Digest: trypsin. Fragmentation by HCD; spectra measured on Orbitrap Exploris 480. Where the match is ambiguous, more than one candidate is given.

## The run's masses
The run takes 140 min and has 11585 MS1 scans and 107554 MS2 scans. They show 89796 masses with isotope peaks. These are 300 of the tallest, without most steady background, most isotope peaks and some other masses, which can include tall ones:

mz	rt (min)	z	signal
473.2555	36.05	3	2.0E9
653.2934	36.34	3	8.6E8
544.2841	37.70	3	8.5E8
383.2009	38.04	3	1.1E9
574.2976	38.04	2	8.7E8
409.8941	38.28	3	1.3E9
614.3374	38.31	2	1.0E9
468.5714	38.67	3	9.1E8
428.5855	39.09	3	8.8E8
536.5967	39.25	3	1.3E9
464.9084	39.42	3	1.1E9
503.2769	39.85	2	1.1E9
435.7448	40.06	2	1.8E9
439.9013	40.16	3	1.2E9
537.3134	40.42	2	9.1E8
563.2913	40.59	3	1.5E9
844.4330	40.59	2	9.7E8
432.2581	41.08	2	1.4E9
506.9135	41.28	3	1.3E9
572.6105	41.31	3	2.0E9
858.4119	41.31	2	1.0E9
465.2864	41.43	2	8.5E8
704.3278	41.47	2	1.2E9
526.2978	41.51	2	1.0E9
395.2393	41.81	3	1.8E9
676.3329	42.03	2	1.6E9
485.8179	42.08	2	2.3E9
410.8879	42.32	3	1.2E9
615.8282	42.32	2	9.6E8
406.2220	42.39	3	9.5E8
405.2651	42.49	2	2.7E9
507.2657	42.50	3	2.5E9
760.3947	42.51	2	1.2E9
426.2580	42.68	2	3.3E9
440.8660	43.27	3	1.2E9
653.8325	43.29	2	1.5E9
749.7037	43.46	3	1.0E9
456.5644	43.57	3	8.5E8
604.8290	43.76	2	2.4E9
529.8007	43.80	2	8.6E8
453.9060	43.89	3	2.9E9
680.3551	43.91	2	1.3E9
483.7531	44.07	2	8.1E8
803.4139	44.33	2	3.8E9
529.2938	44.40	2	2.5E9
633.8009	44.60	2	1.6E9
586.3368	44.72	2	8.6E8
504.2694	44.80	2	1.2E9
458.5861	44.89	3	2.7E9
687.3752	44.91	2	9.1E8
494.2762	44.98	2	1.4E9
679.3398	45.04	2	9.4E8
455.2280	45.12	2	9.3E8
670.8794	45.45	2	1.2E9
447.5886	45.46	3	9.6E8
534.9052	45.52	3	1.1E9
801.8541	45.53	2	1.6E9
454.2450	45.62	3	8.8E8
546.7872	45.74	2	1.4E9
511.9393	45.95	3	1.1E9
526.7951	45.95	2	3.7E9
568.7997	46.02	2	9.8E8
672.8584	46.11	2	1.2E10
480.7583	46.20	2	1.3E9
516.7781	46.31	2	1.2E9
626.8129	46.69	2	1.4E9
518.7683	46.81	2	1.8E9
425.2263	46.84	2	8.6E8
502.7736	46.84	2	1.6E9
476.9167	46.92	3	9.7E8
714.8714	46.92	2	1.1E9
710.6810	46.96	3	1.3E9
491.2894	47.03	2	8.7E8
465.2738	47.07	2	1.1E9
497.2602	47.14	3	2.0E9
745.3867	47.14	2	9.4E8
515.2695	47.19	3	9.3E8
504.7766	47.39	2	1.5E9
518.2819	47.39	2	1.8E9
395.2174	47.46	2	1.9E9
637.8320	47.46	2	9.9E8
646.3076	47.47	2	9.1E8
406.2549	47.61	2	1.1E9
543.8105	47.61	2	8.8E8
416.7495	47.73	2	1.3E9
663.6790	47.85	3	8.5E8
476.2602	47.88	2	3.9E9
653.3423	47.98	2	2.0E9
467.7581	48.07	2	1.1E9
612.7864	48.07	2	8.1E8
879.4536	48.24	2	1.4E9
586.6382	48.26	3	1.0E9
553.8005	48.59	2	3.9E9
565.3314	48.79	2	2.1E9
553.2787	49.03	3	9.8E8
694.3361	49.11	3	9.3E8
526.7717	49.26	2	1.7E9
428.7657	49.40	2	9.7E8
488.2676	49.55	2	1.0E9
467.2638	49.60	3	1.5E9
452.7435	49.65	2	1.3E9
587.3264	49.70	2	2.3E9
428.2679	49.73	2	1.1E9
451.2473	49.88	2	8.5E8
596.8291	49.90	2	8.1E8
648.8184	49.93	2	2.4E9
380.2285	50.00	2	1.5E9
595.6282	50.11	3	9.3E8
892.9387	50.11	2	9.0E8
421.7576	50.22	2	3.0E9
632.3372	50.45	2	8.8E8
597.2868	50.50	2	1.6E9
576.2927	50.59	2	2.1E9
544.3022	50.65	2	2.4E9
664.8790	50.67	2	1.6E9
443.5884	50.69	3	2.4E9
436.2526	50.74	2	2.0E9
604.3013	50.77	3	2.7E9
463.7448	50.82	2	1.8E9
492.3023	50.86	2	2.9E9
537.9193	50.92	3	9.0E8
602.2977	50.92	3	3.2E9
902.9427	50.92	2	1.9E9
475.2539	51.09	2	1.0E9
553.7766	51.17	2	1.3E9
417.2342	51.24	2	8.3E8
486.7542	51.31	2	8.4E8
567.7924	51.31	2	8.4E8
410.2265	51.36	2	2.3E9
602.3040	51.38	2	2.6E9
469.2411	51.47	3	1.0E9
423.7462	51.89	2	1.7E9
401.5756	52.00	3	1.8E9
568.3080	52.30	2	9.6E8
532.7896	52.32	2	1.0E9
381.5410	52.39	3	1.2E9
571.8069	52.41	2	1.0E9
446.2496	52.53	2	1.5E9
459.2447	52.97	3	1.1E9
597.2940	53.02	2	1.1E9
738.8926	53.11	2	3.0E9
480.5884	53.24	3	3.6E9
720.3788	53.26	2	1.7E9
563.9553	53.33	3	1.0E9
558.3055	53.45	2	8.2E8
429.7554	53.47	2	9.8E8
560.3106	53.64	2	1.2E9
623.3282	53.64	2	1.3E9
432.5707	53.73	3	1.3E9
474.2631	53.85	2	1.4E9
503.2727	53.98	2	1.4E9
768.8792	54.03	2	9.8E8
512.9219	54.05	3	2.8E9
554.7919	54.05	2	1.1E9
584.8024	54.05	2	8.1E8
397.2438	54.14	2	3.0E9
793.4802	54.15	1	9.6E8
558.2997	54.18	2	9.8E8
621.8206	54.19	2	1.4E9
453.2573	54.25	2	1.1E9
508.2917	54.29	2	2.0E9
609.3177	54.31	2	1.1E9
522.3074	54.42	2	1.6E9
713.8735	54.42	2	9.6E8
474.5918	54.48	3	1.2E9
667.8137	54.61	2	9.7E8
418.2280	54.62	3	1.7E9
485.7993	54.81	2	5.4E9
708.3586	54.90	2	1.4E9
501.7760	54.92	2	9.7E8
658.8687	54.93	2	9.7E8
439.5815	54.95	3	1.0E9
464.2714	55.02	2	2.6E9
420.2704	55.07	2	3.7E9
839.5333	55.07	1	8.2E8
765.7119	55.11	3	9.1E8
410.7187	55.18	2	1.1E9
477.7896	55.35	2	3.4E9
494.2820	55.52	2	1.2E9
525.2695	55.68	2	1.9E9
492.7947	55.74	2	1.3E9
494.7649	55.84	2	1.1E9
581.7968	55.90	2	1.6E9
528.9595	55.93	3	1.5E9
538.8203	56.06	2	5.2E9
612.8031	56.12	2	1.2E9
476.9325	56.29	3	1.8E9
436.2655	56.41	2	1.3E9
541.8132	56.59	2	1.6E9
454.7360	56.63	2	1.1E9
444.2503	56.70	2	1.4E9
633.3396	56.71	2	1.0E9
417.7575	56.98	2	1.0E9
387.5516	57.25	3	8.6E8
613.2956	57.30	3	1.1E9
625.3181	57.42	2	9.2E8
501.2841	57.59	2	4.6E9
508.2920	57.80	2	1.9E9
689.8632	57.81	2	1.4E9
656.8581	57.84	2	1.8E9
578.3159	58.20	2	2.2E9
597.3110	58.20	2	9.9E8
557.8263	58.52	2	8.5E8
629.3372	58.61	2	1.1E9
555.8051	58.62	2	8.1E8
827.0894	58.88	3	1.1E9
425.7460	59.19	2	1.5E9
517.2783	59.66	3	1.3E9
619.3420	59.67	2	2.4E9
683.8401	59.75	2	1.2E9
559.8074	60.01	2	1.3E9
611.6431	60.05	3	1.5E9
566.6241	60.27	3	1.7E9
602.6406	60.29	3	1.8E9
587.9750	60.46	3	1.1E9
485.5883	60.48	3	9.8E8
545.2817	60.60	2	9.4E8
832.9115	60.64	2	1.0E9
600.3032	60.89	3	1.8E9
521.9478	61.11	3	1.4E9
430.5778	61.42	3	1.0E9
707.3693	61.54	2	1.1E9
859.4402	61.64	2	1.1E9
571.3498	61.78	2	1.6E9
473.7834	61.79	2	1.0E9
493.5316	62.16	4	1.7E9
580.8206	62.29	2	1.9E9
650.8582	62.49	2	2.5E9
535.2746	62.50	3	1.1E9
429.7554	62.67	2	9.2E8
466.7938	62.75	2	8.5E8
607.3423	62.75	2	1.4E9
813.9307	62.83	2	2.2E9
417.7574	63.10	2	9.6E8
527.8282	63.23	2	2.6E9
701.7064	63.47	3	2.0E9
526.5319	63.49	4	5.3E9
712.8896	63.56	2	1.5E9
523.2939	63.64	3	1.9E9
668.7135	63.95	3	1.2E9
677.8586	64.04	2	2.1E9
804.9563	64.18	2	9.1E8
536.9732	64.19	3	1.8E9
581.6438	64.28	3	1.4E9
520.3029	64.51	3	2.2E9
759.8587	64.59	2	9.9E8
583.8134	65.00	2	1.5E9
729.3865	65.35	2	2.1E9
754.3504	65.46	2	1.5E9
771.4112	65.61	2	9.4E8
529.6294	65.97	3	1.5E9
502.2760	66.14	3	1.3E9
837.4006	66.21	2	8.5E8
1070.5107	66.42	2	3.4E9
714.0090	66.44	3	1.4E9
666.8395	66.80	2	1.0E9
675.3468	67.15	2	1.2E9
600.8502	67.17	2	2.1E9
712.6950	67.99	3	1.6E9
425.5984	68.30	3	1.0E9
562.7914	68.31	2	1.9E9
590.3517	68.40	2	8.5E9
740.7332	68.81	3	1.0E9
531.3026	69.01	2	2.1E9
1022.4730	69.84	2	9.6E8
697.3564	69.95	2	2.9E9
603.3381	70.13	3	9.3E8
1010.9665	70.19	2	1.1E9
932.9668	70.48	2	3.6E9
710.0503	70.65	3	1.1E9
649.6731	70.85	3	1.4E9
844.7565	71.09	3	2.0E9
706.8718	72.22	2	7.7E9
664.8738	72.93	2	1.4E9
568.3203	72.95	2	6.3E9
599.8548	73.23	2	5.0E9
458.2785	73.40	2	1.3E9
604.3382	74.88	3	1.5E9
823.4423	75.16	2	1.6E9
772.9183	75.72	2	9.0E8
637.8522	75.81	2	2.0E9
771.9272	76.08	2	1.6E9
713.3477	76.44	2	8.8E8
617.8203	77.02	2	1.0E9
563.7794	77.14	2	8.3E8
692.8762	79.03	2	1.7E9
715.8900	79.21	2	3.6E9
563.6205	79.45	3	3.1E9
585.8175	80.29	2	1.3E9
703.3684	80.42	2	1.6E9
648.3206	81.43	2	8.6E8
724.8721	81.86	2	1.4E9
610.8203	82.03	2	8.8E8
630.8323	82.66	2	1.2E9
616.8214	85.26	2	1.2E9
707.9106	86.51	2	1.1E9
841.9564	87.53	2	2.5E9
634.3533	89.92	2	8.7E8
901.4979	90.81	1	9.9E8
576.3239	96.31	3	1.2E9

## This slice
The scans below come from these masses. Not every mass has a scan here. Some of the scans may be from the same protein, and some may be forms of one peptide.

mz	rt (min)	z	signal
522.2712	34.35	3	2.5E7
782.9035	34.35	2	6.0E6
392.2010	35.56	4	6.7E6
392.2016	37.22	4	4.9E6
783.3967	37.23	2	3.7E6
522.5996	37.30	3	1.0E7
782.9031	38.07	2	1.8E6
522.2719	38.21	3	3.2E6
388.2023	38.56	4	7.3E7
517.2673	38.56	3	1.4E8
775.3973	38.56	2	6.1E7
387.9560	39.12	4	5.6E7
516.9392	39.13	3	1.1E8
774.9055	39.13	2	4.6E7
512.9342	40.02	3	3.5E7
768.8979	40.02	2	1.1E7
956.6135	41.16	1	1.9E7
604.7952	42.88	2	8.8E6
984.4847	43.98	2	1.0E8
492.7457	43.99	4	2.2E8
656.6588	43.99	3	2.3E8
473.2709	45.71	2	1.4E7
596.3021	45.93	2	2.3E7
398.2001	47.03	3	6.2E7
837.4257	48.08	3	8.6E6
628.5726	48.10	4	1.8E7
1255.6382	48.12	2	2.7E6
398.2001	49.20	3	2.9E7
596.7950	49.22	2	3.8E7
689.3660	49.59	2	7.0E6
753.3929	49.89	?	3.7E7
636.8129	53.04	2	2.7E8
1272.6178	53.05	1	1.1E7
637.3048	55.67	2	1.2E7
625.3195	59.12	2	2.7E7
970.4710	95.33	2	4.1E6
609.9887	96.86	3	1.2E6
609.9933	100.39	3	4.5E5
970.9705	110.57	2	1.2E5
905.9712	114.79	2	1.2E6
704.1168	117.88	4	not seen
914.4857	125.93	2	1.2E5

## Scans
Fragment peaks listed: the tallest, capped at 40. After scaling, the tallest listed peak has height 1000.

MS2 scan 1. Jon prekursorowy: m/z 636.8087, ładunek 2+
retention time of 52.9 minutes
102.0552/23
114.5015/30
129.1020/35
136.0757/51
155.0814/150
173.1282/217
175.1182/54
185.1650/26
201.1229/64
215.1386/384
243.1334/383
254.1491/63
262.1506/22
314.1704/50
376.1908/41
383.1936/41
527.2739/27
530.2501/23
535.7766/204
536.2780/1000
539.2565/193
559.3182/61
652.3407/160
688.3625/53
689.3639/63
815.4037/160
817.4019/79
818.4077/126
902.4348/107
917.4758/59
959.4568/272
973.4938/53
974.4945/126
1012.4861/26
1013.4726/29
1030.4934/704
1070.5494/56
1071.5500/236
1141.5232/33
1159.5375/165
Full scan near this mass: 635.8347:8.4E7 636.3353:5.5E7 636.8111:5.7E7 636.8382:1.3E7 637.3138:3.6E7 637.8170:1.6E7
Best match: IEAGSYIYNSR - very likely
Ion assignments:
102.0552 → immonium E
136.0757 → immonium Y
175.1182 → y1
215.1386 → a2
243.1334 → b2
262.1506 → y2
314.1704 → b3
376.1908 → y3
539.2565 → y4
652.3407 → y5
815.4037 → y6
902.4348 → y7
959.4568 → y8
1012.4861 → y9-18
1013.4726 → y9-17
1030.4934 → y9
1141.5232 → y10-18
1159.5375 → y10
Apparently also in the isolation window: TVPGVEEGVVER [z=2] - b2 201.1229, y5 559.3182, y6 688.3625, y7 817.4019, y9 973.4938, y10 1070.5494

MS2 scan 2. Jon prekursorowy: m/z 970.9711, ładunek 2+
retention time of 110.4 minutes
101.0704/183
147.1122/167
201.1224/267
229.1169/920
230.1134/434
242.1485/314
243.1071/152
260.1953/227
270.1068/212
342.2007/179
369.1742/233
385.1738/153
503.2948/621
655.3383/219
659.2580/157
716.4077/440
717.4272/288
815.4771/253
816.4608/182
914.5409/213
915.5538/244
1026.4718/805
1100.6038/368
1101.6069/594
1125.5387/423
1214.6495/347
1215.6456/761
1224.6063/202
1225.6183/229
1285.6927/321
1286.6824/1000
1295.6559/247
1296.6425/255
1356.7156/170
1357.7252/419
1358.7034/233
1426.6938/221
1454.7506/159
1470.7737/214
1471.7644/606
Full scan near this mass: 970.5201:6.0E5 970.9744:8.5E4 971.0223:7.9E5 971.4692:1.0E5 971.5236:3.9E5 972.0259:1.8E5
Best match: N[+0.9840]ATVQMAVVPMLC[+57.0215]GSSFK - likely; alternatively NATVQMAVVPMLC[+57.0215]GSSFK at M+1 - long shot
Ion assignments under the best match:
101.0704 → immonium Q
147.1122 → y1
270.1068 → b3-18
369.1742 → b4-18
1026.4718 → y9
1125.5387 → y10
1224.6063 → y11
1225.6183 → y11 13C
1295.6559 → y12
1426.6938 → y13

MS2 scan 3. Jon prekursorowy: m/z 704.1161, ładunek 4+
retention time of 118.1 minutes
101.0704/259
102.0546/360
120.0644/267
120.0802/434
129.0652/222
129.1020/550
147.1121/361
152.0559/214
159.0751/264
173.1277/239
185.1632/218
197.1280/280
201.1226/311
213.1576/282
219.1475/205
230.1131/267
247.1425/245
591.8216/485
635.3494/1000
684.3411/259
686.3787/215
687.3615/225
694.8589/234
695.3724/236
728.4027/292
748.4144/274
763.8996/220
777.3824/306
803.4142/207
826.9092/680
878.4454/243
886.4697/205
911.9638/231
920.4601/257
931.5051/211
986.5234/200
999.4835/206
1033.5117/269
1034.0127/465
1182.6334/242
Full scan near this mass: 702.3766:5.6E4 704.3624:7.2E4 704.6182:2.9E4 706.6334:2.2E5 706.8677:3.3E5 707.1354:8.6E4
Best match: LFQMHSNKQNPVEVIGAGDIGAGVGFK - very likely
Ion assignments:
101.0704 → immonium Q
102.0546 → immonium E
120.0802 → immonium F
129.1020 → y1-18
147.1121 → y1
635.3494 → y7
686.3787 → y15-18(2+)
695.3724 → y15(2+)
777.3824 → b13(2+)
826.9092 → b14(2+)
911.9638 → b16(2+)
1033.5117 → b19(2+)
1034.0127 → b19(2+) 13C

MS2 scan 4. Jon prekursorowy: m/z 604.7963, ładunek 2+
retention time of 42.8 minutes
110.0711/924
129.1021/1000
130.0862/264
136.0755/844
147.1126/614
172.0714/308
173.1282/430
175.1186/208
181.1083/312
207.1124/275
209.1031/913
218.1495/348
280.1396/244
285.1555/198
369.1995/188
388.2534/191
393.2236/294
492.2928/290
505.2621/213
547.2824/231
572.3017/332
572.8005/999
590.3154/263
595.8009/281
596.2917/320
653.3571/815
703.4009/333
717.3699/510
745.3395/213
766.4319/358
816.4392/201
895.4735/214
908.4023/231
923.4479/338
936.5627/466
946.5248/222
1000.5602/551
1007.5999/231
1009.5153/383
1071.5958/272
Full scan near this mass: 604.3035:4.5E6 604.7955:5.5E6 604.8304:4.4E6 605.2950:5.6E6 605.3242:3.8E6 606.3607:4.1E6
Best match: DM[+15.9949]DKLSN[+0.9840]GLAK - near certain
Ion assignments:
129.1021 → y1-18
130.0862 → y1-17
147.1126 → y1
218.1495 → y2
388.2534 → y4
547.2824 → y10(2+)
572.3017 → y6-18
572.8005 → precursor-64(2+)
590.3154 → y6
595.8009 → precursor-18(2+)
596.2917 → precursor-17(2+)
703.4009 → y7
946.5248 → y9

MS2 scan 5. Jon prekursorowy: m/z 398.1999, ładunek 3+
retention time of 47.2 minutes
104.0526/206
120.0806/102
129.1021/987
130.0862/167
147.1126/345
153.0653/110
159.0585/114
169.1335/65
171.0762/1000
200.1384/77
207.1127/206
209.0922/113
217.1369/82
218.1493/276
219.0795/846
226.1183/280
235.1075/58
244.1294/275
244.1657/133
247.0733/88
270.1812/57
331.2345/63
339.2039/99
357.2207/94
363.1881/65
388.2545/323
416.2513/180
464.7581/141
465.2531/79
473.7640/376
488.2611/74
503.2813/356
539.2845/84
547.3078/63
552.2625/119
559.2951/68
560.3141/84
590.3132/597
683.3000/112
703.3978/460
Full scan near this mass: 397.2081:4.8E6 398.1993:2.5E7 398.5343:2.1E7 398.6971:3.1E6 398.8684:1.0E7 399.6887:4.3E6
Relative to scan 4, the neutral mass is about 16.00 Da lighter. The peaks in common include that scan's y1, y2, y4, y6 and y7. Moved by the same mass, divided by the ion's charge: that scan's y10(2+) to 539.2845.
Best match: DMDKLSN[+0.9840]GLAK - near certain
Ion assignments:
104.0526 → immonium M
129.1021 → y1-18
130.0862 → y1-17
147.1126 → y1
200.1384 → y2-18
218.1493 → y2
219.0795 → a2
244.1294 → internal DK
247.0733 → b2
331.2345 → y3
388.2545 → y4
416.2513 → y8(2+)
464.7581 → y9-18(2+)
465.2531 → y9-17(2+)
473.7640 → y9(2+)
503.2813 → y5
539.2845 → y10(2+)
590.3132 → y6
703.3978 → y7

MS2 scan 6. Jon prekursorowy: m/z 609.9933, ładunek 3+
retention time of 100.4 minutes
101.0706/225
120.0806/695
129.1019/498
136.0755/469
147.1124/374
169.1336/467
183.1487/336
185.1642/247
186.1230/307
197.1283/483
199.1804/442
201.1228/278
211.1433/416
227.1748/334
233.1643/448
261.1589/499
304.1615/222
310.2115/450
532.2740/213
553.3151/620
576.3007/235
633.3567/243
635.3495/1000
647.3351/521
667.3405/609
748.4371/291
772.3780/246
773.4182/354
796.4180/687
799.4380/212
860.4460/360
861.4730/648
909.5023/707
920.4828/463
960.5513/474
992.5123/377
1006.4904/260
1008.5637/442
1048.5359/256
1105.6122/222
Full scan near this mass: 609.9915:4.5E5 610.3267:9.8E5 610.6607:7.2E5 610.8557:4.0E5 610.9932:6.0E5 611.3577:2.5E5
Best match: QNPVEVIGAGDIGAGVGFK - very likely
Ion assignments:
101.0706 → a1
120.0806 → immonium F
129.1019 → y1-18
147.1124 → y1
635.3495 → y7
667.3405 → b6
748.4371 → y8
920.4828 → y10
1048.5359 → y12

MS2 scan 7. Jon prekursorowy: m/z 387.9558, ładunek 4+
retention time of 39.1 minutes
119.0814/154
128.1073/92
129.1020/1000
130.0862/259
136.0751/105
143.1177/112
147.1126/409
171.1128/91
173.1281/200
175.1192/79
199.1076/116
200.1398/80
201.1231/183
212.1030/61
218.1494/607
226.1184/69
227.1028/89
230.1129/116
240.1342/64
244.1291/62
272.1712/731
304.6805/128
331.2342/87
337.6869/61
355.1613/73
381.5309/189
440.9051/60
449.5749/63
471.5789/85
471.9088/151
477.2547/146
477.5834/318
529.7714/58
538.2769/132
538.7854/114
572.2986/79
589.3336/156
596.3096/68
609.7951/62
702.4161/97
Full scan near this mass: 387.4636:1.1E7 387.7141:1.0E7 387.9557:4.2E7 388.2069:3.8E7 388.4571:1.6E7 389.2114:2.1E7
Compared with scan 5, this peptide measures about 356.22 Da heavier. Shared peaks include scan 5's y1, y2 and y3.
Best match: TQKDMDKLSNGLAK - near certain
Ion assignments:
129.1020 → y1-18
130.0862 → y1-17
147.1126 → y1
200.1398 → y2-18
201.1231 → y2-17
212.1030 → b2-18
218.1494 → y2
230.1129 → b2
331.2342 → y3
538.7854 → y10(2+)
572.2986 → y6-17
589.3336 → y6
596.3096 → y11(2+)
609.7951 → b11(2+)
702.4161 → y7

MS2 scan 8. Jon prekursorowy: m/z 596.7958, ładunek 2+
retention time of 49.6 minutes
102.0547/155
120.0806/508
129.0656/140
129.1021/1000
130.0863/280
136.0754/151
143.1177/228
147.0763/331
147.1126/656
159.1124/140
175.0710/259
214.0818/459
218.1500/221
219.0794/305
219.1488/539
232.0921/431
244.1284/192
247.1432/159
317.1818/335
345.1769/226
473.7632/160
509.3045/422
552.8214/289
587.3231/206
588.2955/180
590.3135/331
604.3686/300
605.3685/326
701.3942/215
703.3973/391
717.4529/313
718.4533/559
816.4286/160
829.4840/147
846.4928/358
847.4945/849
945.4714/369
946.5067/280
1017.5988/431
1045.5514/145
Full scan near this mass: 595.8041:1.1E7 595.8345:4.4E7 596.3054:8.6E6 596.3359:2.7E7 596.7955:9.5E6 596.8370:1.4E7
The same neutral mass as scan 5, at another charge, but 2 min later. Shared peaks include scan 5's y1, y2, y6, y7 and y9(2+).
Best match: DMDKLSN[+0.9840]GLAK - very likely
Ion assignments:
129.1021 → y1-18
130.0863 → y1-17
147.1126 → y1
218.1500 → y2
219.0794 → a2
473.7632 → y9(2+)
590.3135 → y6
703.3973 → y7

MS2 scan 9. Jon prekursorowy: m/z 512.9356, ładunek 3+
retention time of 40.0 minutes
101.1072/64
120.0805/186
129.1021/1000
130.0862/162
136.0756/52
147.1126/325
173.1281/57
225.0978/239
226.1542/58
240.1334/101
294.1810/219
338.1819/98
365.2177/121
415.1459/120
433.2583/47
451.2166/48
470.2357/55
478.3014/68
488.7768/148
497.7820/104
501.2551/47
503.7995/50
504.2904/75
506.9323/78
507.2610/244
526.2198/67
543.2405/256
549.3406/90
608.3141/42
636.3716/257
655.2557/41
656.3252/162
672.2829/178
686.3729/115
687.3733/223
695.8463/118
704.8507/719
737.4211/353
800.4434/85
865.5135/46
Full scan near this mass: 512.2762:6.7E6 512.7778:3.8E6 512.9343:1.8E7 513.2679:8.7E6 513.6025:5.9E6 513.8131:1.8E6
Best match: KPSDDEKTSALAFK - near certain
Ion assignments:
101.1072 → a1
120.0805 → immonium F
129.1021 → y1-18
130.0862 → y1-17
147.1126 → y1
226.1542 → b2
294.1810 → y2
365.2177 → y3
415.1459 → internal PSDD
433.2583 → y8(2+)
451.2166 → b8(2+)
470.2357 → y13(3+)
478.3014 → y4
488.7768 → y9-18(2+)
497.7820 → y9(2+)
506.9323 → precursor-18(3+)
507.2610 → precursor-17(3+)
543.2405 → b5
549.3406 → y5
636.3716 → y6
655.2557 → b6-17
656.3252 → y12(2+)
672.2829 → b6
695.8463 → b13(2+)
704.8507 → y13(2+)
737.4211 → y7
865.5135 → y8

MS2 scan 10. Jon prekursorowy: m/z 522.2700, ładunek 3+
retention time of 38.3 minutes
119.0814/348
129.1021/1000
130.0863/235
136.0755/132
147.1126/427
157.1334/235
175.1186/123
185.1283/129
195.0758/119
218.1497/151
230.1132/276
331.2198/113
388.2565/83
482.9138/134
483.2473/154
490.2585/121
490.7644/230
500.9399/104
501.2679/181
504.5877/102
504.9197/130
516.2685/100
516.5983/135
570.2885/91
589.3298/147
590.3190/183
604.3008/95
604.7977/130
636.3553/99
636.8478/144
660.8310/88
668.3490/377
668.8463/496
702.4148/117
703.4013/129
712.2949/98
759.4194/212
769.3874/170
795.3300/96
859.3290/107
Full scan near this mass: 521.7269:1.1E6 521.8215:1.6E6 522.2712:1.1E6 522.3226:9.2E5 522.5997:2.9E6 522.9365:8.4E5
Relative to scan 7, the neutral mass is about 15.99 Da heavier. Shared peaks include that scan's b2, y1, y2, y6 and y7. Shifted by that mass, divided by the ion's charge: scan 7's y11(2+) to 604.3008.
Best match: TQKDM[+15.9949]DKLSNGLAK - near certain
Ion assignments:
129.1021 → y1-18
130.0863 → y1-17
147.1126 → y1
218.1497 → y2
230.1132 → b2
388.2565 → y4
500.9399 → precursor-64(3+)
516.2685 → precursor-18(3+)
516.5983 → precursor-17(3+)
589.3298 → y6
604.3008 → y11(2+)
604.7977 → y11(2+) 13C
636.3553 → y12-64(2+)
668.3490 → y12(2+)
668.8463 → y12(2+) 13C
702.4148 → y7

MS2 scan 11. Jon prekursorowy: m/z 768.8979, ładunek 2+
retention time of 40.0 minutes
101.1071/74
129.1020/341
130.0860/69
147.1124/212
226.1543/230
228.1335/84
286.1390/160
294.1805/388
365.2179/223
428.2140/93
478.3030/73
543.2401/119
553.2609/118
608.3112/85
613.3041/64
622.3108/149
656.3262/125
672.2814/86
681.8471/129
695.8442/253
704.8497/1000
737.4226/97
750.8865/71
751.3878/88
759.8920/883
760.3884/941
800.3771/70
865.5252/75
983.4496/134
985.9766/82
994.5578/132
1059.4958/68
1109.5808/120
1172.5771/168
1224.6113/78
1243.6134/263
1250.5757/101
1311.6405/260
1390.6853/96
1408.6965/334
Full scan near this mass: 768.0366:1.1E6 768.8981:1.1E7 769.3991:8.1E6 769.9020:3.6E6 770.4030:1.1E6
The same neutral mass as scan 9, at another charge and at about the same time. Shared peaks include that scan's b13(2+), y1, y2, y3, y4, y7, y12(2+) and y13(2+).
Best match: KPSDDEKTSALAFK - near certain
Ion assignments:
101.1071 → a1
129.1020 → y1-18
130.0860 → y1-17
147.1124 → y1
226.1543 → b2
294.1805 → y2
365.2179 → y3
428.2140 → b4
478.3030 → y4
543.2401 → b5
613.3041 → b12-18(2+)
622.3108 → b12(2+)
656.3262 → y12(2+)
672.2814 → b6
695.8442 → b13(2+)
704.8497 → y13(2+)
737.4226 → y7
759.8920 → precursor-18(2+)
760.3884 → precursor-17(2+)
800.3771 → b7
994.5578 → y9
1059.4958 → b10
1109.5808 → y10
1172.5771 → b11
1224.6113 → y11
1243.6134 → b12
1311.6405 → y12
1390.6853 → b13
1408.6965 → y13

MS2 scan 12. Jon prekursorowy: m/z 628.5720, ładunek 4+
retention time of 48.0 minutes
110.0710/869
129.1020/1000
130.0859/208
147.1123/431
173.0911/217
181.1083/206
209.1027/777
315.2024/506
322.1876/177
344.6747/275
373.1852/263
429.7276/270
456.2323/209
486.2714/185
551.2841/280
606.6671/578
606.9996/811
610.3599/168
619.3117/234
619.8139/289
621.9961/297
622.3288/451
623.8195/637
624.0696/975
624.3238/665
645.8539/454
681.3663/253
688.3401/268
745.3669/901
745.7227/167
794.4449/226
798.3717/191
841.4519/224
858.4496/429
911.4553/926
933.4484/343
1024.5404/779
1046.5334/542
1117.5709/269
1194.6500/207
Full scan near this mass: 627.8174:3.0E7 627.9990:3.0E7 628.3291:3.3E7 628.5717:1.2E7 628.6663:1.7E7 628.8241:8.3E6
Best match: EFKVEC[+57.0215]NQGKPQVNYKEAITK at M+1 - toss-up; alternatively EFKVEC[+57.0215]N[+0.9840]QGKPQVNYKEAITK - long shot
Ion assignments under the best match:
129.1020 → y1-18
130.0859 → y1-17
147.1123 → y1
486.2714 → b4-18
623.8195 → precursor-18(4+)
624.0696 → precursor-17(4+)
624.3238 → precursor-17(4+) 13C
645.8539 → y11(2+)
1117.5709 → y19(2+)

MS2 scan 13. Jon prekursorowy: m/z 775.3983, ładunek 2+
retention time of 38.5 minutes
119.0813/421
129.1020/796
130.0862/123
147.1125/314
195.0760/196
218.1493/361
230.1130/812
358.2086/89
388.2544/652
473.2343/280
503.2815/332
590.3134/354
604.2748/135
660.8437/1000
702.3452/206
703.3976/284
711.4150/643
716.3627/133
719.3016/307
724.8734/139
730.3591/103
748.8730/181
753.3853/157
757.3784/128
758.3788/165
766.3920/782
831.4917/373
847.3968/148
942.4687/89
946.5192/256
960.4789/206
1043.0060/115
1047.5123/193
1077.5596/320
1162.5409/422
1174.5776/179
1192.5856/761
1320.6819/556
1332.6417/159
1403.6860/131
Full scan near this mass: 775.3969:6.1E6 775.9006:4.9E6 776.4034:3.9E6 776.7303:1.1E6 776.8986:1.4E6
Against scan 7, the neutral mass is about 0.99 Da heavier. The peaks in common include scan 7's b2, y1 and y2. Shifted by that mass: that scan's y6 to 590.3134, y7 to 703.3976.
Best match: TQKDMDKLSN[+0.9840]GLAK - near certain
Ion assignments:
129.1020 → y1-18
130.0862 → y1-17
147.1125 → y1
218.1493 → y2
230.1130 → b2
358.2086 → b3
388.2544 → y4
473.2343 → b4
503.2815 → y5
590.3134 → y6
604.2748 → b5
660.8437 → y12(2+)
702.3452 → b13(2+)
703.3976 → y7
716.3627 → y13-17(2+)
719.3016 → b6
724.8734 → y13(2+)
766.3920 → precursor-18(2+)
831.4917 → y8
847.3968 → b7
942.4687 → b8-18
946.5192 → y9
960.4789 → b8
1047.5123 → b9
1077.5596 → y10
1162.5409 → b10
1174.5776 → y11-18
1192.5856 → y11
1320.6819 → y12
1332.6417 → b12
1403.6860 → b13

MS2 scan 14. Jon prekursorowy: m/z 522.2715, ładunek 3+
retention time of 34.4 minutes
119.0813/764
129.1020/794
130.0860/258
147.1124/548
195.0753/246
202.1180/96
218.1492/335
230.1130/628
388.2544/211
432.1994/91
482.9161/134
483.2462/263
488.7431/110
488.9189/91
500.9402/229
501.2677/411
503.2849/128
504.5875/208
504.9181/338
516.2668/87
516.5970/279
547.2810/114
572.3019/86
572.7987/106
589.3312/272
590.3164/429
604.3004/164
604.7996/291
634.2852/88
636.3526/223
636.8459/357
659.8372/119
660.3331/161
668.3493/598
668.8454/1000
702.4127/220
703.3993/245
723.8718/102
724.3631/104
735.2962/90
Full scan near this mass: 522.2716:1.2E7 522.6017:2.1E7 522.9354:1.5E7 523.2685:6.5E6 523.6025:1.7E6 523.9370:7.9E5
The same precursor as scan 10, but 4 min earlier. Recurring here: that scan's b2, y1, y2, y4, y6, y7, y11(2+) and y12(2+).
Best match: TQKDM[+15.9949]DKLSNGLAK - near certain
Ion assignments:
129.1020 → y1-18
130.0860 → y1-17
147.1124 → y1
202.1180 → a2
218.1492 → y2
230.1130 → b2
388.2544 → y4
432.1994 → b7(2+)
488.7431 → b8(2+)
500.9402 → precursor-64(3+)
516.2668 → precursor-18(3+)
516.5970 → precursor-17(3+)
572.3019 → y6-17
589.3312 → y6
604.3004 → y11(2+)
636.3526 → y12-64(2+)
659.8372 → y12-17(2+)
660.3331 → y12-17(2+) 13C
668.3493 → y12(2+)
702.4127 → y7
723.8718 → y13-17(2+)
735.2962 → b6

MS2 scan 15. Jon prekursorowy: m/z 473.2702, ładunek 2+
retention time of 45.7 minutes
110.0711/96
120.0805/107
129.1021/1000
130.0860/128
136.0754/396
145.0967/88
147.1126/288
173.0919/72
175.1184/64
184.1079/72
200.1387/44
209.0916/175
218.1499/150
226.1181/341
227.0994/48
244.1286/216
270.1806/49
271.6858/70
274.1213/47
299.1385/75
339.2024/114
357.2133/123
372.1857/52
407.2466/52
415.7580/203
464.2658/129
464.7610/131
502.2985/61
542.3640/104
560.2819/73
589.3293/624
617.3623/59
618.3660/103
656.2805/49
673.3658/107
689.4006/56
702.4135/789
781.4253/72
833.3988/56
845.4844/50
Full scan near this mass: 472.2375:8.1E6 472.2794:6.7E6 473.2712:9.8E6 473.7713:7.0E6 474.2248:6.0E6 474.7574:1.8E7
Relative to scan 7, this peptide measures about 603.27 Da lighter. The peaks in common include that scan's y1, y2, y6 and y7.
Best match: DKLSNGLAK - near certain
Ion assignments:
129.1021 → y1-18
130.0860 → y1-17
147.1126 → y1
200.1387 → y2-18
218.1499 → y2
226.1181 → b2-18
227.0994 → b2-17
244.1286 → b2
339.2024 → b3-18
357.2133 → b3
372.1857 → internal LSNG
407.2466 → y8-17(2+)
415.7580 → y8(2+)
464.2658 → precursor-18(2+)
464.7610 → precursor-17(2+)
502.2985 → y5
589.3293 → y6
702.4135 → y7
781.4253 → b8-18

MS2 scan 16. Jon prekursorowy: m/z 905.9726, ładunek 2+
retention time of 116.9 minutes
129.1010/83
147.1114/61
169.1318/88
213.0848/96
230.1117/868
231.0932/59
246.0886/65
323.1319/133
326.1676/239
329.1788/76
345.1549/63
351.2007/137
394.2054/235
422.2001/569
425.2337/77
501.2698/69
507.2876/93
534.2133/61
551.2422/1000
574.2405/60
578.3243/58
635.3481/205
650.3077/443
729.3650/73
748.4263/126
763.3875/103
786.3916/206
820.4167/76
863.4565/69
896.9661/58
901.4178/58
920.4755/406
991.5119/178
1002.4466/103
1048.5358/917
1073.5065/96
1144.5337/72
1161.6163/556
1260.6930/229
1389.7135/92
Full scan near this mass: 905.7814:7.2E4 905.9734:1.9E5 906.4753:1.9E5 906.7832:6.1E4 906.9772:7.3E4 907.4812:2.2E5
Relative to scan 6, this peptide measures about 17.03 Da lighter. Shared peaks include that scan's y1, y7, y8, y10 and y12. Moved by the same mass: that scan's b6 to 650.3077.
Best match: [-17.0265]-QNPVEVIGAGDIGAGVGFK - near certain
Ion assignments:
129.1010 → y1-18
147.1114 → y1
323.1319 → b3
326.1676 → internal PVE
351.2007 → y3
394.2054 → a4
422.2001 → b4
425.2337 → internal PVEV
507.2876 → y5
534.2133 → b5-17
551.2422 → b5
578.3243 → y6
635.3481 → y7
650.3077 → b6
748.4263 → y8
763.3875 → b7
820.4167 → b8
863.4565 → y9
896.9661 → precursor-18(2+)
920.4755 → y10
991.5119 → y11
1048.5358 → y12
1161.6163 → y13
1260.6930 → y14
1389.7135 → y15

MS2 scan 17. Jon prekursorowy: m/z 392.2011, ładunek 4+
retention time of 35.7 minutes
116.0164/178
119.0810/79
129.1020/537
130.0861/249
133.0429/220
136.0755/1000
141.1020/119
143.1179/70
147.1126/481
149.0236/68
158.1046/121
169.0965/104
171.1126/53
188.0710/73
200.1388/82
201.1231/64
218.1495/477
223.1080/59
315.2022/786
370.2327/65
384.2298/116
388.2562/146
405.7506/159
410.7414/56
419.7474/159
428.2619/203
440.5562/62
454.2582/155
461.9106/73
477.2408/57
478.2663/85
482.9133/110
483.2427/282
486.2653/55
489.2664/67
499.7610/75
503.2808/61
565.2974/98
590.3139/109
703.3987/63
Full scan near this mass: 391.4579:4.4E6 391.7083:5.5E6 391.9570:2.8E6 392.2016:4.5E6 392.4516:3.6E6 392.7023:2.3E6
Relative to scan 14, this peptide measures about 0.98 Da heavier. Recurring here: that scan's y1, y2 and y4. Shifted by that mass: scan 14's y6 to 590.3139, y7 to 703.3987.
Best match: TQKDM[+15.9949]DKLSN[+0.9840]GLAK - very likely
Ion assignments:
129.1020 → y1-18
130.0861 → y1-17
147.1126 → y1
200.1388 → y2-18
201.1231 → y2-17
218.1495 → y2
388.2562 → y4
503.2808 → y5
590.3139 → y6
703.3987 → y7

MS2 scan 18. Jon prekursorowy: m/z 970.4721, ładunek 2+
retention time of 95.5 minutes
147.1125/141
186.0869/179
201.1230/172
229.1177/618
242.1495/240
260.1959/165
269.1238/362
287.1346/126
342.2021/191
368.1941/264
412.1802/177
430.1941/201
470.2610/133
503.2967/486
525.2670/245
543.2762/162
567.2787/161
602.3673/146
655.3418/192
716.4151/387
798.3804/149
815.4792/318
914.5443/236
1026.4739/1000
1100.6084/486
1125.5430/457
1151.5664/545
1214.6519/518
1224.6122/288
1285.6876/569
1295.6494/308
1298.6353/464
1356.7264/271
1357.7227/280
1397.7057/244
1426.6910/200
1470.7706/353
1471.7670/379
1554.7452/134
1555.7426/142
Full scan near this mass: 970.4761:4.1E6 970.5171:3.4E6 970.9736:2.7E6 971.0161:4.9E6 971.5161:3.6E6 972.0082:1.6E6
Best match: NATVQMAVVPMLC[+57.0215]GSSFK - near certain
Ion assignments:
147.1125 → y1
186.0869 → b2
269.1238 → b3-18
287.1346 → b3
368.1941 → b4-18
525.2670 → y5
798.3804 → y7
1026.4739 → y9
1125.5430 → y10
1224.6122 → y11
1295.6494 → y12
1426.6910 → y13
1554.7452 → y14
1555.7426 → y14 13C
Apparently also in the isolation window: VELQNAANGEVVNVGWIK [z=2] - b2 229.1177, y2 260.1959, b3 342.2021, b4 470.2610, y4 503.2967, y5 602.3673, b6 655.3418, y7 815.4792, y8 914.5443, y10 1100.6084, y11 1214.6519, y12 1285.6876, y13 1356.7264, y14 1470.7706

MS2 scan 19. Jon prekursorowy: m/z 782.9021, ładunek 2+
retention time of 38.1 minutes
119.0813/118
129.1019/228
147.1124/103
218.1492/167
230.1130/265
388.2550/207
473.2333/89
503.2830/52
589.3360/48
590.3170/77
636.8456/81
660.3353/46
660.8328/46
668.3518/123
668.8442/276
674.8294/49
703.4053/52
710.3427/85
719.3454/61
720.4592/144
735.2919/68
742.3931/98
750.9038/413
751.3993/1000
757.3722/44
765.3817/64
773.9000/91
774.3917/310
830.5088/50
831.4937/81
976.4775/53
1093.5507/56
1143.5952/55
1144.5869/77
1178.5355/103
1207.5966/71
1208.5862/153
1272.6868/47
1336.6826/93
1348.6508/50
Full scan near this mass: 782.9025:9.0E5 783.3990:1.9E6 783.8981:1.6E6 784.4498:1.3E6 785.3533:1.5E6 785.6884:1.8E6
The same neutral mass as scan 10, in a different charge state and at about the same time. Shared peaks include that scan's b2, y1, y2, y4 and y12(2+).
Best match: TQKDM[+15.9949]DKLSNGLAK - near certain
Ion assignments:
129.1019 → y1-18
147.1124 → y1
218.1492 → y2
230.1130 → b2
388.2550 → y4
473.2333 → b4
668.3518 → y12(2+)
735.2919 → b6
750.9038 → precursor-64(2+)
773.9000 → precursor-18(2+)
774.3917 → precursor-17(2+)
830.5088 → y8
976.4775 → b8
1143.5952 → y11-64
1207.5966 → y11

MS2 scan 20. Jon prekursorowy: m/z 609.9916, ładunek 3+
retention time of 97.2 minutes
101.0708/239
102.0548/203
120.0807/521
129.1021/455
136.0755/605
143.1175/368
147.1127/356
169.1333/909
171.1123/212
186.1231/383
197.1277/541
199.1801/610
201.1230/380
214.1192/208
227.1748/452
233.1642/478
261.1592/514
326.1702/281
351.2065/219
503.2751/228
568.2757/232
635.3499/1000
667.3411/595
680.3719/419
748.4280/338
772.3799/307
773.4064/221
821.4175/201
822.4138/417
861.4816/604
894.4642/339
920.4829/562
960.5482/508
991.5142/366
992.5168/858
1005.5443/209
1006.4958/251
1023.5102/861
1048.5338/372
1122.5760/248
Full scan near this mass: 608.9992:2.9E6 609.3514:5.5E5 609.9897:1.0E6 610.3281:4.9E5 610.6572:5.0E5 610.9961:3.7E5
The same precursor as scan 6, but 3 min earlier. Recurring here: that scan's b6, y1, y7, y8, y10 and y12.
Best match: QNPVEVIGAGDIGAGVGFK - near certain
Ion assignments:
101.0708 → a1
102.0548 → immonium E
120.0807 → immonium F
129.1021 → y1-18
147.1127 → y1
214.1192 → internal GVG
326.1702 → internal PVE
351.2065 → y3
568.2757 → b5
635.3499 → y7
667.3411 → b6
748.4280 → y8
920.4829 → y10
991.5142 → y11
1048.5338 → y12

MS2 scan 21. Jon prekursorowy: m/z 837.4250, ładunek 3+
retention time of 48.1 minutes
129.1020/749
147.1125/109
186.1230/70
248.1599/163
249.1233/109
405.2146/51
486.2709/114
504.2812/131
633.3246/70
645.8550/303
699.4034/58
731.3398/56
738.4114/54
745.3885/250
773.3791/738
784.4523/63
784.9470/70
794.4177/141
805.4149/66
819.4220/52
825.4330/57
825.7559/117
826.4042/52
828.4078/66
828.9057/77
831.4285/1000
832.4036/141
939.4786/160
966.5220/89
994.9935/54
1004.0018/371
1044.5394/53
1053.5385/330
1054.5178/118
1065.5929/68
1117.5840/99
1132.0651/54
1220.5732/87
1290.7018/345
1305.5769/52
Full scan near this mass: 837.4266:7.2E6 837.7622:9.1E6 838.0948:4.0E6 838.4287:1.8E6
Best match: EFKVEC[+57.0215]NQGKPQVNYKEAITK - near certain
Ion assignments:
129.1020 → y1-18
147.1125 → y1
186.1230 → internal GK
248.1599 → y2
249.1233 → a2
405.2146 → b3
486.2709 → b4-18
504.2812 → b4
633.3246 → b5
645.8550 → y11(2+)
738.4114 → y13(2+)
745.3885 → y19(3+)
794.4177 → y20(3+)
831.4285 → precursor-18(3+)
939.4786 → y16(2+)
966.5220 → y8
994.9935 → y17-18(2+)
1004.0018 → y17(2+)
1044.5394 → y18-18(2+)
1053.5385 → y18(2+)
1065.5929 → y9
1117.5840 → y19(2+)
1132.0651 → b19(2+)
1220.5732 → b10
1290.7018 → y11

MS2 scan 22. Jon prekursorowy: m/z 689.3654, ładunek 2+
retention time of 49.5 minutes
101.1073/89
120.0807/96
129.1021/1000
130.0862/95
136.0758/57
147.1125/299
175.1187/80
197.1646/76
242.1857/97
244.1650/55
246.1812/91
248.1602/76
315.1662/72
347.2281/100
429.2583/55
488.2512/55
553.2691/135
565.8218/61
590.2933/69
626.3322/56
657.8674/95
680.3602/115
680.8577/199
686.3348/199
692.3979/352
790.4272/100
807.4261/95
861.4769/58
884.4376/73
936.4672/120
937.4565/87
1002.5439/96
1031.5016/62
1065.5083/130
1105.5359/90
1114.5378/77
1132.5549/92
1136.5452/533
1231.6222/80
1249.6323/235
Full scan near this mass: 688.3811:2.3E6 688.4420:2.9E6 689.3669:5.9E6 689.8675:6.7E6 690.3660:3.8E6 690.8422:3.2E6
Best match: KLAEEDPTFTVK - near certain
Ion assignments:
101.1073 → a1
120.0807 → immonium F
129.1021 → y1-18
130.0862 → y1-17
147.1125 → y1
242.1857 → b2
246.1812 → y2
347.2281 → y3
680.3602 → precursor-18(2+)
680.8577 → precursor-17(2+)
686.3348 → b6
692.3979 → y6
807.4261 → y7
884.4376 → b8
936.4672 → y8
1031.5016 → b9
1065.5083 → y9
1114.5378 → b10-18
1132.5549 → b10
1136.5452 → y10
1231.6222 → b11
1249.6323 → y11

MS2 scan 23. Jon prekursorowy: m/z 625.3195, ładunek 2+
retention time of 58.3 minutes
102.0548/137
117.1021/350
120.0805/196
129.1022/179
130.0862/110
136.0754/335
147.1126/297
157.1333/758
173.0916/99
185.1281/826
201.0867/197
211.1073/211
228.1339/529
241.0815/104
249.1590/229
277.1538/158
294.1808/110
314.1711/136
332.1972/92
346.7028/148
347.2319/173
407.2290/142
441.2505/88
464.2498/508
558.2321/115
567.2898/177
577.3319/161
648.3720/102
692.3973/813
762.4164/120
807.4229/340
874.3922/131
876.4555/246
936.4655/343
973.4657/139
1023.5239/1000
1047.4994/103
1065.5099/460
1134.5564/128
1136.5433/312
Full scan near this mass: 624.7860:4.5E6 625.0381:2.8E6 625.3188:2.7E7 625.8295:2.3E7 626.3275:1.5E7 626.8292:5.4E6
Compared with scan 22, the neutral mass is about 128.09 Da lighter. Recurring here: scan 22's y1, y3, y6, y7, y8, y9 and y10.
Best match: LAEEDPTFTVK - near certain
Ion assignments:
102.0548 → immonium E
120.0805 → immonium F
129.1022 → y1-18
130.0862 → y1-17
147.1126 → y1
157.1333 → a2
173.0916 → internal AE-28
185.1281 → b2
201.0867 → internal AE
314.1711 → b3
346.7028 → y6(2+)
347.2319 → y3
577.3319 → y5-18
692.3973 → y6
807.4229 → y7
936.4655 → y8
1047.4994 → y9-18
1065.5099 → y9
1136.5433 → y10
Apparently also in the isolation window: VQFNNAIGPYK [z=2] - b2 228.1339, y3 407.2290, y4 464.2498, y6 648.3720, y7 762.4164, y8 876.4555, y9 1023.5239

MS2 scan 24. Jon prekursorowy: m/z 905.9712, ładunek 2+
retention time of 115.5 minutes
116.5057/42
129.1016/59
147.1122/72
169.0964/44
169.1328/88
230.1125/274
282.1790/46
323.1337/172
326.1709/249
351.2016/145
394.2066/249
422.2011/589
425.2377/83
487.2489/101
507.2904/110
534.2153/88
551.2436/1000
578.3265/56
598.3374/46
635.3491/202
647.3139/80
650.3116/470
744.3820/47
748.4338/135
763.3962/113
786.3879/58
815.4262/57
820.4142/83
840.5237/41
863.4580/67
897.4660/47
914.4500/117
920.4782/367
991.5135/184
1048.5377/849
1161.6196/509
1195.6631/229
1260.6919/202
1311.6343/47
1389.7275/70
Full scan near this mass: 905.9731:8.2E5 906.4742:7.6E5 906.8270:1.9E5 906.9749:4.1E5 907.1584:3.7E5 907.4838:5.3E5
The same precursor as scan 16. The peaks in common include scan 16's y8, y9, y10, y11, y12, y13, y14 and y15.
Best match: [-17.0265]-QNPVEVIGAGDIGAGVGFK - near certain
Ion assignments:
129.1016 → y1-18
147.1122 → y1
323.1337 → b3
326.1709 → internal PVE
351.2016 → y3
394.2066 → a4
422.2011 → b4
425.2377 → internal PVEV
507.2904 → y5
534.2153 → b5-17
551.2436 → b5
578.3265 → y6
635.3491 → y7
650.3116 → b6
748.4338 → y8
763.3962 → b7
820.4142 → b8
863.4580 → y9
920.4782 → y10
991.5135 → y11
1048.5377 → y12
1161.6196 → y13
1260.6919 → y14
1389.7275 → y15
Apparently also in the isolation window: NGIEVQC[+57.0215]LPGATALVPALVASGLPNEK [z=3] - y4 487.2489, y7 744.3820, y8 815.4262, y12 1195.6631, b13 1311.6343

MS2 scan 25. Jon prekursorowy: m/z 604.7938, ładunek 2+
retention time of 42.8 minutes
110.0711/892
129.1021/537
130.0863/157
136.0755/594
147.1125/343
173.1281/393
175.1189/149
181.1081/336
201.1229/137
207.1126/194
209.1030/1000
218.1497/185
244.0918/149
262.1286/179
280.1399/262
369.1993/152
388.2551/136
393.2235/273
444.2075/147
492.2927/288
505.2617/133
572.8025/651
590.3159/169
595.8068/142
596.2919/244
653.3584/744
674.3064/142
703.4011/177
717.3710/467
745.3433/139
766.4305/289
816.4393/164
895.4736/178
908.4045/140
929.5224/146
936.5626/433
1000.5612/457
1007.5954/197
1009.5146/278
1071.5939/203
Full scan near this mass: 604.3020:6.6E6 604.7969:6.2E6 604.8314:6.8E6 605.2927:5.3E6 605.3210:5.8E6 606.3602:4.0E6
The same precursor as scan 4 and at about the same time. Shared peaks include scan 4's y1, y2, y4, y6 and y7.
Best match: DM[+15.9949]DKLSN[+0.9840]GLAK - very likely
Ion assignments:
129.1021 → y1-18
130.0863 → y1-17
147.1125 → y1
201.1229 → y2-17
218.1497 → y2
388.2551 → y4
590.3159 → y6
703.4011 → y7

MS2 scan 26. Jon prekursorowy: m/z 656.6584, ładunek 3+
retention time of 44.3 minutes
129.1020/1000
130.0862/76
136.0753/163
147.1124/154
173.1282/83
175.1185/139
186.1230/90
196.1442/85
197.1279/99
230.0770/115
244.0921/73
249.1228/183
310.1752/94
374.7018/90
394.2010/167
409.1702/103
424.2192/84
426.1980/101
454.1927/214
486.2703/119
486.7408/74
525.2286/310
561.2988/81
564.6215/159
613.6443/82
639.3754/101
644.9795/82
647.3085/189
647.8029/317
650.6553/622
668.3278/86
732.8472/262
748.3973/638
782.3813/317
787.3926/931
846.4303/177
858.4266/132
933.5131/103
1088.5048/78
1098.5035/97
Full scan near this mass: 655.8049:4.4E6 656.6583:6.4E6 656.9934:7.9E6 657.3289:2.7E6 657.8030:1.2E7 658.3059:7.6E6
Relative to scan 21, this peptide measures about 542.30 Da lighter. The peaks in common include that scan's y1. Moved by the same mass, divided by the ion's charge: that scan's y8 to 424.2192 (y3 here), y11 to 748.3973 (y6 here), y11(2+) to 374.7018 (y6(2+) here), y16(2+) to 668.3278 (y11(2+) here), y17(2+) to 732.8472 (y12(2+) here).
Best match: EFKVEC[+57.0215]NQGKPQVNYK - near certain
Ion assignments:
129.1020 → y1-18
130.0862 → y1-17
136.0753 → immonium Y
147.1124 → y1
249.1228 → a2
310.1752 → y2
374.7018 → y6(2+)
424.2192 → y3
486.2703 → b4-18
564.6215 → y14(3+)
613.6443 → y15(3+)
650.6553 → precursor-18(3+)
668.3278 → y11(2+)
732.8472 → y12(2+)
748.3973 → y6
782.3813 → y13(2+)
846.4303 → y14(2+)
933.5131 → y8

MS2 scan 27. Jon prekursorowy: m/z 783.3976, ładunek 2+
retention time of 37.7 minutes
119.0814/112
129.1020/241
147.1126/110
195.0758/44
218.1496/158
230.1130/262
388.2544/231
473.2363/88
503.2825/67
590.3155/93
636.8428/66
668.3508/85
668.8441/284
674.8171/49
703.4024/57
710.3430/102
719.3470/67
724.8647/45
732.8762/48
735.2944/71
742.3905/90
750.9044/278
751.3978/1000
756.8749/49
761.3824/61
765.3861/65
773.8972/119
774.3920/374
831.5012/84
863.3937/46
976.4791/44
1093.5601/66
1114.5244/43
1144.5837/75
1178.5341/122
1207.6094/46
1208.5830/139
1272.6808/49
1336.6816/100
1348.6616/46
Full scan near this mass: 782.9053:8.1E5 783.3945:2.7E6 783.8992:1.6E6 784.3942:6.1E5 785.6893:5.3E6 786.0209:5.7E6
Same neutral mass as scan 17, at another charge, but 2 min later. The peaks in common include that scan's y1, y2, y4, y5, y6 and y7.
Best match: TQKDM[+15.9949]DKLSN[+0.9840]GLAK - near certain
Ion assignments:
129.1020 → y1-18
147.1126 → y1
218.1496 → y2
230.1130 → b2
388.2544 → y4
473.2363 → b4
503.2825 → y5
590.3155 → y6
636.8428 → y12-64(2+)
668.8441 → y12(2+)
674.8171 → b12(2+)
703.4024 → y7
710.3430 → b13(2+)
732.8762 → y13(2+)
735.2944 → b6
751.3978 → precursor-64(2+)
774.3920 → precursor-18(2+)
831.5012 → y8
863.3937 → b7
976.4791 → b8
1093.5601 → y10
1144.5837 → y11-64
1178.5341 → b10
1208.5830 → y11
1272.6808 → y12-64
1336.6816 → y12
1348.6616 → b12

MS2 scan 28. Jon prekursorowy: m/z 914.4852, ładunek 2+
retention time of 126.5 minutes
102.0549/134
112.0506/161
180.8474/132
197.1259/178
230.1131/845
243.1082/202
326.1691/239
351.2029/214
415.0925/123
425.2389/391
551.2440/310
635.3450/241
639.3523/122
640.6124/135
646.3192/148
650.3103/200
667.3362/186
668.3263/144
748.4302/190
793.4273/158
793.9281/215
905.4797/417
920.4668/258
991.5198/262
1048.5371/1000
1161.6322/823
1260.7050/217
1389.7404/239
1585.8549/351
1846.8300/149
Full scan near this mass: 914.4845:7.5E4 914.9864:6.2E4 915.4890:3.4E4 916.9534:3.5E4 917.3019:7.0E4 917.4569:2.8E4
Same neutral mass as scan 6, at another charge, but 26 min later. Recurring here: that scan's b6, y7, y8, y10 and y12.
Best match: QNPVEVIGAGDIGAGVGFK - near certain
Ion assignments:
102.0549 → immonium E
197.1259 → internal PV
243.1082 → b2
326.1691 → internal PVE
351.2029 → y3
425.2389 → internal PVEV
551.2440 → b5-17
635.3450 → y7
650.3103 → b6-17
667.3362 → b6
748.4302 → y8
793.4273 → y17(2+)
793.9281 → y17(2+) 13C
905.4797 → precursor-18(2+)
920.4668 → y10
991.5198 → y11
1048.5371 → y12
1161.6322 → y13
1260.7050 → y14
1389.7404 → y15
1585.8549 → y17

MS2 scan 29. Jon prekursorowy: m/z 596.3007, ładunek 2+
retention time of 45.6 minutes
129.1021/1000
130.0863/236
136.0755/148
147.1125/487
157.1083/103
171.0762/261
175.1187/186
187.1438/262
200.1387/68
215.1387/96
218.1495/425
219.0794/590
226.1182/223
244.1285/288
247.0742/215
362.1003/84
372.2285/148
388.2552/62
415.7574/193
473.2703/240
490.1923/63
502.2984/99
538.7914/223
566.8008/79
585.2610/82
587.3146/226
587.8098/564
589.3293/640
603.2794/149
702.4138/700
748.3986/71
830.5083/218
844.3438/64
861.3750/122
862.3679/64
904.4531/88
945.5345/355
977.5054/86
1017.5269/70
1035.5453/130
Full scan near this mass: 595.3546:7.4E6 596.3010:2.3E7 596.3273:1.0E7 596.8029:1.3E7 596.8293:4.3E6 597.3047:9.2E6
Relative to scan 8, this peptide measures about 0.99 Da lighter. The peaks in common include scan 8's y1 and y2. Moved by the same mass, divided by the ion's charge: that scan's y6 to 589.3293, y7 to 702.4138, y9(2+) to 473.2703.
Best match: DMDKLSNGLAK - very likely
Ion assignments:
129.1021 → y1-18
130.0863 → y1-17
147.1125 → y1
200.1387 → y2-18
218.1495 → y2
219.0794 → a2
244.1285 → internal DK
247.0742 → b2
362.1003 → b3
388.2552 → y4
415.7574 → y8(2+)
473.2703 → y9(2+)
490.1923 → b4
502.2984 → y5
538.7914 → y10(2+)
589.3293 → y6
603.2794 → b5
702.4138 → y7
830.5083 → y8
844.3438 → b8-17
861.3750 → b8
945.5345 → y9

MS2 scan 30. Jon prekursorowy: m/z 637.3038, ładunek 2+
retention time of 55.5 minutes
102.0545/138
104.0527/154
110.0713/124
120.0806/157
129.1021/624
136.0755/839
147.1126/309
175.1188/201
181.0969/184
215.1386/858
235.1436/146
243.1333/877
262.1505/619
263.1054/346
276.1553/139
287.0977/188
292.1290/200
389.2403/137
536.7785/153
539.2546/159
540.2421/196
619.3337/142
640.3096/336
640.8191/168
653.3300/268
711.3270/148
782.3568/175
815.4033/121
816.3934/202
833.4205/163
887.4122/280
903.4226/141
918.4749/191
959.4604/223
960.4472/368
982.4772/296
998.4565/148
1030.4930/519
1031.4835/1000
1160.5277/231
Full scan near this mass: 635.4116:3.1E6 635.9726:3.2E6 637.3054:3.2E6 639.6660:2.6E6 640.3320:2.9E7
Compared with scan 1, this peptide measures about 0.99 Da heavier. Shared peaks include scan 1's b2, y1 and y2. Moved by the same mass: scan 1's y4 to 540.2421, y5 to 653.3300, y6 to 816.3934, y7 to 903.4226, y8 to 960.4472.
Best match: IEAGSYIYN[+0.9840]SR - near certain
Ion assignments:
102.0545 → immonium E
136.0755 → immonium Y
175.1188 → y1
215.1386 → a2
243.1333 → b2
262.1505 → y2
540.2421 → y4
653.3300 → y5
816.3934 → y6
903.4226 → y7
960.4472 → y8
1031.4835 → y9
1160.5277 → y10

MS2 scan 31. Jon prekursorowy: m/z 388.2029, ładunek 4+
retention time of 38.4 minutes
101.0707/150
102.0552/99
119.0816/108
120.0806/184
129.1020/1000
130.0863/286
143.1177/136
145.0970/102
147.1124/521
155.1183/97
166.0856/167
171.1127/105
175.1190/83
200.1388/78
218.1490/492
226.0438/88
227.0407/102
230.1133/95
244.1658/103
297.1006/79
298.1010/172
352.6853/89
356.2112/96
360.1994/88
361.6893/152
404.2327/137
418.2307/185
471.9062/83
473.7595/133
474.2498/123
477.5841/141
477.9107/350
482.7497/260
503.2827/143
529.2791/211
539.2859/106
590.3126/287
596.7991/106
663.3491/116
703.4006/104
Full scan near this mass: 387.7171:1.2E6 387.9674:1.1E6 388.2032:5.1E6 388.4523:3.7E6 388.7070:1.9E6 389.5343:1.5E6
The same neutral mass as scan 13, in a different charge state and at about the same time. Shared peaks include that scan's b2, y1, y2, y5, y6 and y7.
Best match: TQKDMDKLSN[+0.9840]GLAK - very likely
Ion assignments:
101.0707 → immonium Q
129.1020 → y1-18
130.0863 → y1-17
147.1124 → y1
200.1388 → y2-18
218.1490 → y2
230.1133 → b2
473.7595 → y9(2+)
503.2827 → y5
539.2859 → y10(2+)
590.3126 → y6
596.7991 → y11(2+)
703.4006 → y7

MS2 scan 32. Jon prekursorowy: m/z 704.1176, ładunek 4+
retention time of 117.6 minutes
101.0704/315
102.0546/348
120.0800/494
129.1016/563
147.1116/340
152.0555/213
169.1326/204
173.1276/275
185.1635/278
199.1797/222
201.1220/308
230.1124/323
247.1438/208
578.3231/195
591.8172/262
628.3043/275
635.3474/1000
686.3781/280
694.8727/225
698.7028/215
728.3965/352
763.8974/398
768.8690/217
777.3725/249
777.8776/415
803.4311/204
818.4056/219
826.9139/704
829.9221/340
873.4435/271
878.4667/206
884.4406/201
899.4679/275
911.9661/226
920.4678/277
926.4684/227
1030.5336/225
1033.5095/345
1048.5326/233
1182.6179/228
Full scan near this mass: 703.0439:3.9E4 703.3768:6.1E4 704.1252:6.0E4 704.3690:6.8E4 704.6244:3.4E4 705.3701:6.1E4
Same precursor as scan 3 and at about the same time. Recurring here: that scan's b13(2+), b14(2+), b16(2+), b19(2+), y1 and y7.
Best match: LFQMHSNKQNPVEVIGAGDIGAGVGFK - very likely
Ion assignments:
101.0704 → immonium Q
102.0546 → immonium E
120.0800 → immonium F
129.1016 → y1-18
147.1116 → y1
578.3231 → y6
635.3474 → y7
768.8690 → b13-17(2+)
777.3725 → b13(2+)
777.8776 → b13(2+) 13C
818.4056 → b14-17(2+)
826.9139 → b14(2+)
911.9661 → b16(2+)
920.4678 → y10
1030.5336 → y12-18
1033.5095 → b19(2+)
1048.5326 → y12

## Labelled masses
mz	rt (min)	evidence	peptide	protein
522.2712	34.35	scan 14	TQKDM[+15.9949]DKLSNGLAK	fusA
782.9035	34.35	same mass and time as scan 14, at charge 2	TQKDM[+15.9949]DKLSNGLAK	fusA
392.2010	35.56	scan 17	TQKDM[+15.9949]DKLSN[+0.9840]GLAK	fusA
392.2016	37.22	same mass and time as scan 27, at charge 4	TQKDM[+15.9949]DKLSN[+0.9840]GLAK	fusA
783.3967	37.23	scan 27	TQKDM[+15.9949]DKLSN[+0.9840]GLAK	fusA
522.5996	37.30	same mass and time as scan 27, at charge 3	TQKDM[+15.9949]DKLSN[+0.9840]GLAK	fusA
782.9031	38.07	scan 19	TQKDM[+15.9949]DKLSNGLAK	fusA
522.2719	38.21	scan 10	TQKDM[+15.9949]DKLSNGLAK	fusA
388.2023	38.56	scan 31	TQKDMDKLSN[+0.9840]GLAK	fusA
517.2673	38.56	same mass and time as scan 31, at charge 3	TQKDMDKLSN[+0.9840]GLAK	fusA
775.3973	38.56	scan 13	TQKDMDKLSN[+0.9840]GLAK	fusA
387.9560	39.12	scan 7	TQKDMDKLSNGLAK	fusA
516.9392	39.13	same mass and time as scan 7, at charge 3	TQKDMDKLSNGLAK	fusA
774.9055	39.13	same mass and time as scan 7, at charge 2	TQKDMDKLSNGLAK	fusA
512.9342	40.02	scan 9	KPSDDEKTSALAFK	fusA
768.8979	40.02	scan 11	KPSDDEKTSALAFK	fusA
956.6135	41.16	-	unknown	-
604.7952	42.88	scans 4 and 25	DM[+15.9949]DKLSN[+0.9840]GLAK	fusA
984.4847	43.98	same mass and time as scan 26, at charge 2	EFKVEC[+57.0215]NQGKPQVNYK	fusA
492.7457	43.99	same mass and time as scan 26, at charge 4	EFKVEC[+57.0215]NQGKPQVNYK	fusA
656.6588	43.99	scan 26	EFKVEC[+57.0215]NQGKPQVNYK	fusA
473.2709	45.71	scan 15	DKLSNGLAK	fusA
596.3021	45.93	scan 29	DMDKLSNGLAK	fusA
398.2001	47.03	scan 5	DMDKLSN[+0.9840]GLAK	fusA
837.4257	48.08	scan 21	EFKVEC[+57.0215]NQGKPQVNYKEAITK	fusA
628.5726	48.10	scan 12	EFKVEC[+57.0215]NQGKPQVNYKEAITK at M+1 (uncertain)	fusA, if the peptide is right
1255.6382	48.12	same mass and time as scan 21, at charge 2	EFKVEC[+57.0215]NQGKPQVNYKEAITK	fusA
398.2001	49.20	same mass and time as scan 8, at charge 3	DMDKLSN[+0.9840]GLAK	fusA
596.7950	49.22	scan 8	DMDKLSN[+0.9840]GLAK	fusA
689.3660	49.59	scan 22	KLAEEDPTFTVK	fusA
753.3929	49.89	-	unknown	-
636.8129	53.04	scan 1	IEAGSYIYNSR	fusA
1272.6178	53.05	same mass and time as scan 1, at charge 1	IEAGSYIYNSR	fusA
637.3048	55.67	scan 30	IEAGSYIYN[+0.9840]SR	fusA
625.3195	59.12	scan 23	LAEEDPTFTVK	fusA
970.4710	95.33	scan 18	NATVQMAVVPMLC[+57.0215]GSSFK	fusA
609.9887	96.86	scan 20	QNPVEVIGAGDIGAGVGFK	fusA
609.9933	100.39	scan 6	QNPVEVIGAGDIGAGVGFK	fusA
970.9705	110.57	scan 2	N[+0.9840]ATVQMAVVPMLC[+57.0215]GSSFK (uncertain)	fusA
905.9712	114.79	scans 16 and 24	[-17.0265]-QNPVEVIGAGDIGAGVGFK	fusA
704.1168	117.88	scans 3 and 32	LFQMHSNKQNPVEVIGAGDIGAGVGFK	fusA
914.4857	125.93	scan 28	QNPVEVIGAGDIGAGVGFK	fusA

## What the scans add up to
- Scans 1, 2, 3, 4, 5, 6, 7, 8, 9, 10, 11, 13, 14, 15, 16, 17, 18, 19, 20, 21, 22, 23, 24, 25, 26, 27, 28, 29, 30, 31 and 32: 12 peptides of Elongation factor G (fusA, Q8A474, Bacteroides thetaiotaomicron). These scans cover residues 251-268, 306-319, 339-349, 359-385, 420-444 and 472-492 of its 705 residues. Scan 12 may belong here too.